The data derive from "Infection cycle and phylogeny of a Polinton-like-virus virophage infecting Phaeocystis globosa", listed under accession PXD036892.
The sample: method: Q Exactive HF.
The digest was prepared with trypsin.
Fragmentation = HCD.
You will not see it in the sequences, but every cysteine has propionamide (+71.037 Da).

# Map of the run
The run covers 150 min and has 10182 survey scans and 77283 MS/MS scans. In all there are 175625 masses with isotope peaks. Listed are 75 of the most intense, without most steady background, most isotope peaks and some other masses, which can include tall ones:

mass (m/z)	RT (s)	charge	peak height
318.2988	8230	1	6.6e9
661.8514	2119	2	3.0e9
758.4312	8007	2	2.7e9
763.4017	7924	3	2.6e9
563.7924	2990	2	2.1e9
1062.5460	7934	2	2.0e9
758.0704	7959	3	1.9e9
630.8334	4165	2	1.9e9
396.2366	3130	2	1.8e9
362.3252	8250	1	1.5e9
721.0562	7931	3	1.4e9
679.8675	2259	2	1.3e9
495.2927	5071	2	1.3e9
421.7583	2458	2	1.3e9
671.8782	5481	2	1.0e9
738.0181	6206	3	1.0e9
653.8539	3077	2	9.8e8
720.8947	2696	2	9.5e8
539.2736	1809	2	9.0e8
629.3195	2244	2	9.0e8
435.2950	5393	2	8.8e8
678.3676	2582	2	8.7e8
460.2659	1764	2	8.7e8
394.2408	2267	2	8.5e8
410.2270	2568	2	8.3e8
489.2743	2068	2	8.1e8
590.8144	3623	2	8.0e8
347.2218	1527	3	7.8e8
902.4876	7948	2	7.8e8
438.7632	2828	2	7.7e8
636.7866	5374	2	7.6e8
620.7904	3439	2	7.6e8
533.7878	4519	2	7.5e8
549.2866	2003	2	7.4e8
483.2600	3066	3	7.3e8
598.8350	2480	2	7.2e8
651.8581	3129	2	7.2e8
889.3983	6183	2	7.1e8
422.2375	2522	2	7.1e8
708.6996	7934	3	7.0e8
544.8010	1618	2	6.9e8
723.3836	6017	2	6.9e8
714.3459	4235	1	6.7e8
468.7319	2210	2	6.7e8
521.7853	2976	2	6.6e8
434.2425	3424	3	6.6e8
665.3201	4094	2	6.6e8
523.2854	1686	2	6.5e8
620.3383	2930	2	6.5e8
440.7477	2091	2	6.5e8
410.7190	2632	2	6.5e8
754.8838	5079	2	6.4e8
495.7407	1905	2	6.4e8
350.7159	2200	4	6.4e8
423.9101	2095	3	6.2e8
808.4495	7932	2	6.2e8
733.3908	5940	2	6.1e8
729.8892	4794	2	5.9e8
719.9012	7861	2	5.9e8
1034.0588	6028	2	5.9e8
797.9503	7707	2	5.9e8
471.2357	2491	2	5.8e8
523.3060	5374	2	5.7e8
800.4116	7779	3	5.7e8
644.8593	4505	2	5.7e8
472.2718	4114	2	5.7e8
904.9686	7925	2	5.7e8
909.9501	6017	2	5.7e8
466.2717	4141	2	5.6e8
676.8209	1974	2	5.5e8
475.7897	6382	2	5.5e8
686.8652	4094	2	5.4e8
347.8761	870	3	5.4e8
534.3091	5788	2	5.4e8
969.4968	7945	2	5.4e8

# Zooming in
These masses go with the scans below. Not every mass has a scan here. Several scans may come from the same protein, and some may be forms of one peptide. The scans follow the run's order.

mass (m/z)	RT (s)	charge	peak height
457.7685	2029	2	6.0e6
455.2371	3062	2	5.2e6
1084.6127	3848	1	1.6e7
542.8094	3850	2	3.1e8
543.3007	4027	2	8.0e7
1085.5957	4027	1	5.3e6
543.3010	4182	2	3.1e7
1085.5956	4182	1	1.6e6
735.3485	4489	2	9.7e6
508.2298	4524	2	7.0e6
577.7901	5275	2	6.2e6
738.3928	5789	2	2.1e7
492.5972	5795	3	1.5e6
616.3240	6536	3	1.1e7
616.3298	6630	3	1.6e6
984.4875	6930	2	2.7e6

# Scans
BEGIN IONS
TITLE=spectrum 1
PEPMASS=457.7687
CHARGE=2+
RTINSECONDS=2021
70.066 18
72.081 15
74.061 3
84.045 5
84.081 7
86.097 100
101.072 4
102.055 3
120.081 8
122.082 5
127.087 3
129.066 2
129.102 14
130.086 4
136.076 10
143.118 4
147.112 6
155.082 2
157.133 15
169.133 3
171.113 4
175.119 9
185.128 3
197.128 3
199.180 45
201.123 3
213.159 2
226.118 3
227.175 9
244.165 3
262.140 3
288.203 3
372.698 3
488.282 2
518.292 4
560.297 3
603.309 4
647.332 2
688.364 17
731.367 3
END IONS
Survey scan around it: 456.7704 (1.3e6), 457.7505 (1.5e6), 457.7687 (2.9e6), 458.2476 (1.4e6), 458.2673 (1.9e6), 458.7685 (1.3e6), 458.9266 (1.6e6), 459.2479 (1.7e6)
Peak identities: {"y1": 147.112, "y2": 262.140, "y6": 560.297, "y8": 688.364, "b2": 227.175, "y1-H2O": 129.102, "y1-NH3": 130.086, "a2": 199.180, "int(GA-CO)": 101.072, "int(GA)": 129.066, "int(IG-CO)": 143.118, "int(IG)": 171.113, "imm(K-NH3)": 84.081, "imm(L/I)": 86.097}
Best hit: LIGAAGGLDK (strong, 90%)
Protein: Nop domain-containing protein (PANT1444_LOCUS17020, A0A7S0F5C3, Phaeocystis antarctica)

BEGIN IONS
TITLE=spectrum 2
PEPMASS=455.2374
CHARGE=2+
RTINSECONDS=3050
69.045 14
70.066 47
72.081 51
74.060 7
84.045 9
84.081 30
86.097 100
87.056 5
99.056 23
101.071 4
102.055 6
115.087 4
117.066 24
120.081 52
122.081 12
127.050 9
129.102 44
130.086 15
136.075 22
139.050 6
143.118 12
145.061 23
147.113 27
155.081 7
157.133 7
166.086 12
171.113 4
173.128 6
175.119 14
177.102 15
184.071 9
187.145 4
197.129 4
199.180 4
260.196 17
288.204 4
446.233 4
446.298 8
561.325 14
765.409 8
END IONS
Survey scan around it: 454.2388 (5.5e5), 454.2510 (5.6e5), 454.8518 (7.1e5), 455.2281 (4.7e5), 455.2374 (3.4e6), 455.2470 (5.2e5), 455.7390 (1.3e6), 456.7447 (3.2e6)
Peak identities: {"y1": 147.113, "y2": 260.196, "y4": 446.298, "y5": 561.325, "y7": 765.409, "b2": 145.061, "y1-H2O": 129.102, "y1-NH3": 130.086, "b2-H2O": 127.050, "b3-H2O": 184.071, "a2": 117.066, "parent-H2O++": 446.233, "imm(V)": 72.081, "imm(K-NH3)": 84.081, "imm(L/I)": 86.097, "imm(F)": 120.081}
Best hit: GSGFDSVLK (very strong, 99%)
Protein: NAD(P)-binding domain-containing protein (PANT1444_LOCUS16818, A0A7S0F645, Phaeocystis antarctica)

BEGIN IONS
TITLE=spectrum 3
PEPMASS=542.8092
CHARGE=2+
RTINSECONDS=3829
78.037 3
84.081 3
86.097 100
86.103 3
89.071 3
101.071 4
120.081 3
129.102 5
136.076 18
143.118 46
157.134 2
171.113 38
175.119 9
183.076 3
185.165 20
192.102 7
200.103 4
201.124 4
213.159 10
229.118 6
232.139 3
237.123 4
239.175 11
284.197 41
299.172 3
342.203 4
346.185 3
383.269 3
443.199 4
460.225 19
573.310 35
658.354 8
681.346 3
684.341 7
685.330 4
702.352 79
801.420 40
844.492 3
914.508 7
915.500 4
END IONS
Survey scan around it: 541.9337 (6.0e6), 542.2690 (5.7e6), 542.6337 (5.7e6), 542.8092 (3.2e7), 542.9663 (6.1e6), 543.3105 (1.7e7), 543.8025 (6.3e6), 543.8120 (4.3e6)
Peak identities: {"y1": 175.119, "y2": 232.139, "y3": 346.185, "y4": 460.225, "y5": 573.310, "y6": 702.352, "y7": 801.420, "y8": 914.508, "b2": 171.113, "b3": 284.197, "b4": 383.269, "y4-NH3": 443.199, "y6-H2O": 684.341, "y6-NH3": 685.330, "a2": 143.118, "int(LV-CO)": 185.165, "int(VE-CO)": 201.124, "int(LV)": 213.159, "int(VE)": 229.118, "int(LVE)": 342.203, "imm(L/I)": 86.097}
Best hit: GLLVEINNGR (very strong, 99%)
Protein: Chlorophyll a-b binding protein, chloroplastic (PANT1444_LOCUS21452, A0A7S0I5U4, Phaeocystis antarctica)

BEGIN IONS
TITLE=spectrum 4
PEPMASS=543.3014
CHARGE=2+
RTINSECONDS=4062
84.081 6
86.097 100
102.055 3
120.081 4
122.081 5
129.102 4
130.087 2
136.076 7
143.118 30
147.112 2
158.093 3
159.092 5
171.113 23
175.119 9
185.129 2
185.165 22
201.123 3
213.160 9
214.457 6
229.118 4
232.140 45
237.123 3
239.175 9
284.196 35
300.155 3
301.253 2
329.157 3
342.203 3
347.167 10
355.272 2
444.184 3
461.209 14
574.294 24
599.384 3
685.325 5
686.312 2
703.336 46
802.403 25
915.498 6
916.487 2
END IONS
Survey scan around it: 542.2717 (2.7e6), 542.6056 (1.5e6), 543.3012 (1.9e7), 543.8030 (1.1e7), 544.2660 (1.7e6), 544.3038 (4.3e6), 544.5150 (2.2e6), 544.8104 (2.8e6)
Against scan 3, the neutral mass is about 0.98 Da heavier. Shared peaks include scan 3's b2, b3, y1 and y2. Moved by the same mass: that scan's y3 to 347.167, y4 to 461.209, y5 to 574.294, y6 to 703.336, y7 to 802.403.
Peak identities: {"y1": 175.119, "y2": 232.140, "y3": 347.167, "y4": 461.209, "y5": 574.294, "y6": 703.336, "y7": 802.403, "y8": 915.498, "b2": 171.113, "b3": 284.196, "y1-NH3": 158.093, "y3-H2O": 329.157, "y4-NH3": 444.184, "y6-H2O": 685.325, "y6-NH3": 686.312, "a2": 143.118, "int(LV-CO)": 185.165, "int(VE-CO)": 201.123, "int(LV)": 213.160, "int(VE)": 229.118, "int(LVE)": 342.203, "imm(L/I)": 86.097, "imm(E)": 102.055}
Best hit: GLLVEINN[Deamidated]GR (very strong, 99%)
Protein: Chlorophyll a-b binding protein, chloroplastic (PANT1444_LOCUS21452, A0A7S0I5U4, Phaeocystis antarctica)

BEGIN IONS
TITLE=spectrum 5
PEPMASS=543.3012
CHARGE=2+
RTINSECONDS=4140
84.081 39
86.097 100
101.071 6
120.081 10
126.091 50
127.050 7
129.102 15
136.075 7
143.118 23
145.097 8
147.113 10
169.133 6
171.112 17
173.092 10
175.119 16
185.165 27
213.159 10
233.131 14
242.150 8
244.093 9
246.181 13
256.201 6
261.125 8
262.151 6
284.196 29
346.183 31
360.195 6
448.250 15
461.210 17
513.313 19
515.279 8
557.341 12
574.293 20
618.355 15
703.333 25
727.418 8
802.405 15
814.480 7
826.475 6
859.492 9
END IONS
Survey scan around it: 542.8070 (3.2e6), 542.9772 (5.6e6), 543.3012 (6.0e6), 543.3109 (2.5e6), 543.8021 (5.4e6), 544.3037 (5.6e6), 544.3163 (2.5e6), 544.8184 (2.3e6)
The same precursor as scan 4. A modification may sit on another residue here, which would move the fragments between the two sites. Shared peaks include scan 4's b2, b3, y1, y4, y5, y6 and y7.
Peak identities: {"y1": 175.119, "y3": 346.183, "y4": 461.210, "y5": 574.293, "y6": 703.333, "y7": 802.405, "b2": 171.112, "b3": 284.196, "a2": 143.118, "a3": 256.201, "int(LV-CO)": 185.165, "int(LV)": 213.159, "imm(L/I)": 86.097}
Best hit: GLLVEIN[Deamidated]NGR (strong, 95%)
Protein: Chlorophyll a-b binding protein, chloroplastic (PANT1444_LOCUS21452, A0A7S0I5U4, Phaeocystis antarctica)

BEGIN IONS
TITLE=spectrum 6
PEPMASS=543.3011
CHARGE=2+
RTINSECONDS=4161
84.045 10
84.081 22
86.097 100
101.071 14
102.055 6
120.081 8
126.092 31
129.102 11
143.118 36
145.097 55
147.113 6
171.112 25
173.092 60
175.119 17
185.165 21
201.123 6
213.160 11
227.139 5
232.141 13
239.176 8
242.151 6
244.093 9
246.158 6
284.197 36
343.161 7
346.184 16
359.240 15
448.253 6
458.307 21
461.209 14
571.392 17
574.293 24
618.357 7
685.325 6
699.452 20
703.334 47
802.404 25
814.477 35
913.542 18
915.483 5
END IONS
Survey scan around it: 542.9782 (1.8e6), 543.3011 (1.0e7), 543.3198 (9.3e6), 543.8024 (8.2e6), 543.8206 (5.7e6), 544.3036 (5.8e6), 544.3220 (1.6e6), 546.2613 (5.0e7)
The same precursor as scan 5 and at about the same time. Shared peaks include that scan's b2, b3, y1, y3, y4, y5, y6 and y7.
Peak identities: {"y1": 175.119, "y2": 232.141, "y3": 346.184, "y4": 461.209, "y5": 574.293, "y6": 703.334, "y7": 802.404, "y8": 915.483, "b2": 171.112, "b3": 284.197, "y6-H2O": 685.325, "a2": 143.118, "int(LV-CO)": 185.165, "int(LV)": 213.160, "int(IN[Deamidated]N)": 343.161, "imm(E-H2O)": 84.045, "imm(L/I)": 86.097, "imm(E)": 102.055}
Best hit: GLLVEIN[Deamidated]NGR (moderate, 70%); or GLLVEINN[Deamidated]GR (very weak, 25%)
Protein: Chlorophyll a-b binding protein, chloroplastic (PANT1444_LOCUS21452, A0A7S0I5U4, Phaeocystis antarctica)

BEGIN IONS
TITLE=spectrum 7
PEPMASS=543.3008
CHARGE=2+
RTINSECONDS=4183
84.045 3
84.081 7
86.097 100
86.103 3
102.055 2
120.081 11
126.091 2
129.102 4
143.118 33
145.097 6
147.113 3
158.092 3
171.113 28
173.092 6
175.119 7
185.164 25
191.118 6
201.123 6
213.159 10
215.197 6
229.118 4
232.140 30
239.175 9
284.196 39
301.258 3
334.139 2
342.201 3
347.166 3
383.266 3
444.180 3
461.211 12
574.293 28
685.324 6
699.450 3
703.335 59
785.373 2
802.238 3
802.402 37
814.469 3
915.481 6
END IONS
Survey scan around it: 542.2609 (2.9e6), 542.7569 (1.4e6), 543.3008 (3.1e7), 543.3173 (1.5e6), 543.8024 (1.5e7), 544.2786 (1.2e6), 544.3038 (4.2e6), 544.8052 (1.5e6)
The same precursor as scan 5. A modification may sit on another residue here, which would move the fragments between the two sites. Recurring here: that scan's b2, b3, y1, y4, y5, y6 and y7.
Peak identities: {"y1": 175.119, "y2": 232.140, "y3": 347.166, "y4": 461.211, "y5": 574.293, "y6": 703.335, "y7": 802.402, "y8": 915.481, "b2": 171.113, "b3": 284.196, "b4": 383.266, "y1-NH3": 158.092, "y4-NH3": 444.180, "y6-H2O": 685.324, "y7-NH3": 785.373, "a2": 143.118, "int(LV-CO)": 185.164, "int(VE-CO)": 201.123, "int(LV)": 213.159, "int(VE)": 229.118, "int(LVE)": 342.201, "imm(E-H2O)": 84.045, "imm(L/I)": 86.097, "imm(E)": 102.055}
Best hit: GLLVEINN[Deamidated]GR (very strong, 99%)
Protein: Chlorophyll a-b binding protein, chloroplastic (PANT1444_LOCUS21452, A0A7S0I5U4, Phaeocystis antarctica)

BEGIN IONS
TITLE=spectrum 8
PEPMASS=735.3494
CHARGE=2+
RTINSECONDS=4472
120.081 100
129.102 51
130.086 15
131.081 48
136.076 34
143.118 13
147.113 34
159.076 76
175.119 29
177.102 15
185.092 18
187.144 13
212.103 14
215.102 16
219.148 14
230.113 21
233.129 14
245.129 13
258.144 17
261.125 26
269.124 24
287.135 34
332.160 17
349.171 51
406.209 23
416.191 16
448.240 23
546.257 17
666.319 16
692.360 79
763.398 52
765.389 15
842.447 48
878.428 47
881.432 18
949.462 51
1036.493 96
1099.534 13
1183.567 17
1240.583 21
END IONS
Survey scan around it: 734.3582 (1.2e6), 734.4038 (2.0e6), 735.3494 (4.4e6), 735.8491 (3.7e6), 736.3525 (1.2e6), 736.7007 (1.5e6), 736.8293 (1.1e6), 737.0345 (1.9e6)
Peak identities: {"y1": 147.113, "y3": 349.171, "y4": 448.240, "y6": 692.360, "y7": 763.398, "y8": 878.428, "y9": 949.462, "y10": 1036.493, "y11": 1183.567, "y12": 1240.583, "b2": 159.076, "b3": 230.113, "b4": 287.135, "y1-H2O": 129.102, "y1-NH3": 130.086, "b3-H2O": 212.103, "b4-H2O": 269.124, "b5-H2O": 416.191, "a2": 131.081, "int(PF)": 245.129, "int(PFVSD)": 546.257, "imm(F)": 120.081}
Best hit: SAAGFSADAPFVSDK (very strong, 99%)
Protein: NAD(P)-binding domain-containing protein (PANT1444_LOCUS16818, A0A7S0F645, Phaeocystis antarctica)

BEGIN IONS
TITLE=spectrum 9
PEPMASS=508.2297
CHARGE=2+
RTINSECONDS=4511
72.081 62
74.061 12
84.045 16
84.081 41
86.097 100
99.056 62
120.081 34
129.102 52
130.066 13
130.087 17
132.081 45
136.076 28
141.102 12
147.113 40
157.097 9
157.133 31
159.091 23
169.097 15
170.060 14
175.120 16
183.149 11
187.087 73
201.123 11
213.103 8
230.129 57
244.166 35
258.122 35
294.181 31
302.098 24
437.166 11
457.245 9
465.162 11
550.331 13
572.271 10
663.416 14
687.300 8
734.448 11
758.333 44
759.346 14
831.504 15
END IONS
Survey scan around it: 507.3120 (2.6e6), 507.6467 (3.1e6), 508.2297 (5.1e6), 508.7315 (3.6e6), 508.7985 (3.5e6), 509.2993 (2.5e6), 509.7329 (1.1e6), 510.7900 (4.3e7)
Peak identities: {"y1": 147.113, "y2": 294.181, "y3": 457.245, "y4": 572.271, "y5": 687.300, "y6": 758.333, "b2": 258.122, "y1-H2O": 129.102, "y1-NH3": 130.087, "a2": 230.129, "int(ADD)": 302.098, "int(ADDY)": 465.162, "imm(K-NH3)": 84.081, "imm(F)": 120.081, "imm(Y)": 136.076, "imm(W)": 159.091}
Best hit: AWADDYFK (very strong, 99%)
Protein: coproporphyrinogen oxidase (PANT1444_LOCUS7953, A0A7S0EH10, Phaeocystis antarctica)

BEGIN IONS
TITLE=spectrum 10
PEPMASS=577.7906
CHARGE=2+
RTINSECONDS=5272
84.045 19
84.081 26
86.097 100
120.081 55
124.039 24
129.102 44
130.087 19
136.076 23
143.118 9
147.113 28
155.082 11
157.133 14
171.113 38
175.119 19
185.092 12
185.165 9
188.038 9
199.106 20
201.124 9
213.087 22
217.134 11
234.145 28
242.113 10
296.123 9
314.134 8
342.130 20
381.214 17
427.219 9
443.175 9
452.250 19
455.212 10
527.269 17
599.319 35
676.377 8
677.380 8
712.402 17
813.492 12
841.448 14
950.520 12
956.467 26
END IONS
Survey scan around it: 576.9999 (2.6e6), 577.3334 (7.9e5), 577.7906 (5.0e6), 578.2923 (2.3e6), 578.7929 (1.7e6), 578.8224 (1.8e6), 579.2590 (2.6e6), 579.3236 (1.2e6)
Peak identities: {"y1": 147.113, "y2": 234.145, "y3": 381.214, "y4": 452.250, "y5": 599.319, "y6": 712.402, "y7": 841.448, "y8": 956.467, "y9++": 527.269, "b2": 199.106, "b3": 314.134, "b4": 443.175, "y1-H2O": 129.102, "y1-NH3": 130.087, "b3-H2O": 296.123, "a2": 171.113, "int(PD-CO)": 185.092, "int(PD)": 213.087, "int(PDE)": 342.130, "int(PDEI)": 455.212, "imm(E-H2O)": 84.045, "imm(K-NH3)": 84.081, "imm(L/I)": 86.097, "imm(F)": 120.081}
Best hit: TPDEIFAFSK (very strong, 99%)
Protein: coproporphyrinogen oxidase (PANT1444_LOCUS7953, A0A7S0EH10, Phaeocystis antarctica)

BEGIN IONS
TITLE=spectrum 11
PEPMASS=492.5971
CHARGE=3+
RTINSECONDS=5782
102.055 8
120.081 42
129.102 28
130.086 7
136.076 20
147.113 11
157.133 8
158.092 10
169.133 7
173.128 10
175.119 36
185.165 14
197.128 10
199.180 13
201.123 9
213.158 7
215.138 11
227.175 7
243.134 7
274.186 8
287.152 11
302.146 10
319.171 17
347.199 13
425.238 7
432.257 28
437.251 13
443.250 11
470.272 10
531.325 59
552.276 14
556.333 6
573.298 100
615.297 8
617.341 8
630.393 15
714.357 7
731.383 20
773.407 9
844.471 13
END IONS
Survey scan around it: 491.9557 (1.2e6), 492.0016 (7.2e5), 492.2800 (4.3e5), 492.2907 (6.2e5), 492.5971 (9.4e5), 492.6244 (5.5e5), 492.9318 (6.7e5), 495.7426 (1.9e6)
Peak identities: {"y1": 175.119, "y3": 347.199, "y5": 573.298, "y5++": 287.152, "y7": 773.407, "b2": 243.134, "b4": 443.250, "b5": 556.333, "y1-NH3": 158.092, "b4-H2O": 425.238, "a2": 215.138, "imm(E)": 102.055}
Best hit: IESILM[Oxidation]SLPETAR (very strong, 99%)
Protein: coproporphyrinogen oxidase (PANT1444_LOCUS7953, A0A7S0EH10, Phaeocystis antarctica)

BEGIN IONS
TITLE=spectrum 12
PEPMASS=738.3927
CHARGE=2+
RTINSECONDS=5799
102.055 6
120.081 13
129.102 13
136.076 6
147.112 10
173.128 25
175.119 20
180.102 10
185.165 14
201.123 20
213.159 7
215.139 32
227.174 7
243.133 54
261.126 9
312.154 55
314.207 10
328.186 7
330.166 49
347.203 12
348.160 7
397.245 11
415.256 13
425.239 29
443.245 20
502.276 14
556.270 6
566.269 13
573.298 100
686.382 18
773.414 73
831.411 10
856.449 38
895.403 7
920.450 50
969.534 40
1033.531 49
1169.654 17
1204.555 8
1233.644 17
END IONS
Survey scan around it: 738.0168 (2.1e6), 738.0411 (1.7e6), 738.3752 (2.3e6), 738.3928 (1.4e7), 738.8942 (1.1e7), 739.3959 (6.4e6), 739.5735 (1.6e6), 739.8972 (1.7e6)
Same neutral mass as scan 11, in a different charge state and at about the same time. The peaks in common include that scan's b2, b4, y1, y3, y5 and y7.
Peak identities: {"y1": 175.119, "y3": 347.203, "y5": 573.298, "y6": 686.382, "y7": 773.414, "y8": 920.450, "y9": 1033.531, "y11": 1233.644, "b2": 243.133, "b3": 330.166, "b4": 443.245, "y5-NH3": 556.270, "y8-CH4SO": 856.449, "y9-CH4SO": 969.534, "y11-CH4SO": 1169.654, "b3-H2O": 312.154, "b4-H2O": 425.239, "a2": 215.139, "a4": 415.256, "int(SI-CO)": 173.128, "int(SI)": 201.123, "int(IL)": 227.174, "int(LM[Oxidation])": 261.126, "int(SIL)": 314.207, "int(LM[Oxidation]S)": 348.160, "imm(E)": 102.055}
Best hit: IESILM[Oxidation]SLPETAR (very strong, 99%)
Protein: coproporphyrinogen oxidase (PANT1444_LOCUS7953, A0A7S0EH10, Phaeocystis antarctica)

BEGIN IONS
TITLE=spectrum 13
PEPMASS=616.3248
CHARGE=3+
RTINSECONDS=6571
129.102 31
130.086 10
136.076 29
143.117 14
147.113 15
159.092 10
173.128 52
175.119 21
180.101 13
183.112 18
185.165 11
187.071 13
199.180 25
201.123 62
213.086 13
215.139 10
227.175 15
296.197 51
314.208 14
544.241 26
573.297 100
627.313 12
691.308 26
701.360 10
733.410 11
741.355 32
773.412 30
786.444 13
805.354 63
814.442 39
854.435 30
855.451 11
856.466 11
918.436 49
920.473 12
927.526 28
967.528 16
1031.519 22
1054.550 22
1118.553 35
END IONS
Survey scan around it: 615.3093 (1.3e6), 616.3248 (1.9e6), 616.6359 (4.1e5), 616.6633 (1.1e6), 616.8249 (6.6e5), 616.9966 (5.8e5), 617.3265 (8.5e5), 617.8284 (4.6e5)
Against scan 12, this peptide measures about 371.18 Da heavier. Recurring here: scan 12's y1, y5 and y7. Shifted by that mass: that scan's b3 to 701.360 (b7 here), b4 to 814.442 (b8 here).
Peak identities: {"y1": 175.119, "y5": 573.297, "y7": 773.412, "b7": 701.360, "b8": 814.442, "b9": 927.526, "a8": 786.444, "int(SIL-H2O)": 296.197, "int(SIL)": 314.208}
Best hit: TGGRIESILM[Oxidation]SLPETAR (strong, 90%)
Protein: coproporphyrinogen oxidase (PANT1444_LOCUS7953, A0A7S0EH10, Phaeocystis antarctica)

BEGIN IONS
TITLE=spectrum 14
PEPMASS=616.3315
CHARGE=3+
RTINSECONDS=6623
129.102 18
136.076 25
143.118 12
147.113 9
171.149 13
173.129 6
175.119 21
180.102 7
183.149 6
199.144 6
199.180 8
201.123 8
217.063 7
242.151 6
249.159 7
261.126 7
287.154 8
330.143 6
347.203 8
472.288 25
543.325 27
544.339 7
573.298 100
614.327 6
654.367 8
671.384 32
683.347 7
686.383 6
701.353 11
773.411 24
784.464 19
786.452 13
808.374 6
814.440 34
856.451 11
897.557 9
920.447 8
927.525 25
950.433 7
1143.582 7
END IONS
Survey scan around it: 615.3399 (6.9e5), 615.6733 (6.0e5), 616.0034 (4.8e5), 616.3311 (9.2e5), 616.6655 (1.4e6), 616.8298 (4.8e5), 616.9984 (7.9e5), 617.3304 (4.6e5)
The same precursor as scan 13. Shared peaks include that scan's b7, b8, b9, y1, y5 and y7.
Peak identities: {"y1": 175.119, "y3": 347.203, "y5": 573.298, "y5++": 287.154, "y6": 686.383, "y7": 773.411, "y8": 920.447, "b6": 614.327, "b7": 701.353, "b8": 814.440, "b9": 927.525, "y8-CH4SO": 856.451, "b7-H2O": 683.347, "b11-H2O": 1143.582, "a8": 786.452, "int(SI-CO)": 173.129, "int(SI)": 201.123, "int(LM[Oxidation])": 261.126}
Best hit: TGGRIESILM[Oxidation]SLPETAR (strong, 90%)
Protein: coproporphyrinogen oxidase (PANT1444_LOCUS7953, A0A7S0EH10, Phaeocystis antarctica)

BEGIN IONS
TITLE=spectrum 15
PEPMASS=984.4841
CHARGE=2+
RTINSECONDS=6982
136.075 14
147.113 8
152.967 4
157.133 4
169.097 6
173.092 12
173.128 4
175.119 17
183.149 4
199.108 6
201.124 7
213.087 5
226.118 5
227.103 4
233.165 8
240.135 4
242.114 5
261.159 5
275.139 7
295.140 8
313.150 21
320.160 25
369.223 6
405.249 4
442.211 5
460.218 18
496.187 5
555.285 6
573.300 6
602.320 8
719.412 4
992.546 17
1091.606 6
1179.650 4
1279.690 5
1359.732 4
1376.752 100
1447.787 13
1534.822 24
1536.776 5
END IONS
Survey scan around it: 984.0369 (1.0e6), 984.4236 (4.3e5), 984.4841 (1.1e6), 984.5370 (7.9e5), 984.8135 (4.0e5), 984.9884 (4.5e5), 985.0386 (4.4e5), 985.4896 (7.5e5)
Peak identities: no ion series assigned
Best hit: no confident match

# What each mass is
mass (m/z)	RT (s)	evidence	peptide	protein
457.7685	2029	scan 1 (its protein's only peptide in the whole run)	LIGAAGGLDK	Nop domain-containing protein (A0A7S0F5C3) (rests on one peptide)
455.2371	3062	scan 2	GSGFDSVLK	NAD(P)-binding domain-containing protein (A0A7S0F645)
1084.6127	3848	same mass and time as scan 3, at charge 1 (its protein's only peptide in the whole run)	GLLVEINNGR	Chlorophyll a-b binding protein, chloroplastic (A0A7S0I5U4) (rests on one peptide)
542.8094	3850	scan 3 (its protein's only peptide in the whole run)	GLLVEINNGR	Chlorophyll a-b binding protein, chloroplastic (A0A7S0I5U4) (rests on one peptide)
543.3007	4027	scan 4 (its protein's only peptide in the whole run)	GLLVEINN[Deamidated]GR	Chlorophyll a-b binding protein, chloroplastic (A0A7S0I5U4) (rests on one peptide)
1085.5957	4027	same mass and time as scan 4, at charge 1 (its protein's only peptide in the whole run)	GLLVEINN[Deamidated]GR	Chlorophyll a-b binding protein, chloroplastic (A0A7S0I5U4) (rests on one peptide)
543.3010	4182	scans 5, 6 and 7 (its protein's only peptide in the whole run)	GLLVEINN[Deamidated]GR	Chlorophyll a-b binding protein, chloroplastic (A0A7S0I5U4) (rests on one peptide)
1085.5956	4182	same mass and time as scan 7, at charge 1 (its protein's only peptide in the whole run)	GLLVEINN[Deamidated]GR	Chlorophyll a-b binding protein, chloroplastic (A0A7S0I5U4) (rests on one peptide)
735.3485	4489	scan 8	SAAGFSADAPFVSDK	NAD(P)-binding domain-containing protein (A0A7S0F645)
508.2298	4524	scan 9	AWADDYFK	coproporphyrinogen oxidase (A0A7S0EH10)
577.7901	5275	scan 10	TPDEIFAFSK	coproporphyrinogen oxidase (A0A7S0EH10)
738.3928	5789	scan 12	IESILM[Oxidation]SLPETAR	coproporphyrinogen oxidase (A0A7S0EH10)
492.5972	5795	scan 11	IESILM[Oxidation]SLPETAR	coproporphyrinogen oxidase (A0A7S0EH10)
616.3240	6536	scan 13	TGGRIESILM[Oxidation]SLPETAR	coproporphyrinogen oxidase (A0A7S0EH10)
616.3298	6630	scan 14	TGGRIESILM[Oxidation]SLPETAR	coproporphyrinogen oxidase (A0A7S0EH10)
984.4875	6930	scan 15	unknown	-

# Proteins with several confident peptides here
- Scans 2 and 8: 2 peptides of NAD(P)-binding domain-containing protein (PANT1444_LOCUS16818, A0A7S0F645, Phaeocystis antarctica). These scans cover residues 76-90 and 263-271 of its 280 residues.
- Scans 9, 10, 11, 12, 13 and 14: 4 peptides of coproporphyrinogen oxidase (PANT1444_LOCUS7953, A0A7S0EH10, Phaeocystis antarctica). These scans cover residues 263-270, 292-301 and 355-371 of its 398 residues.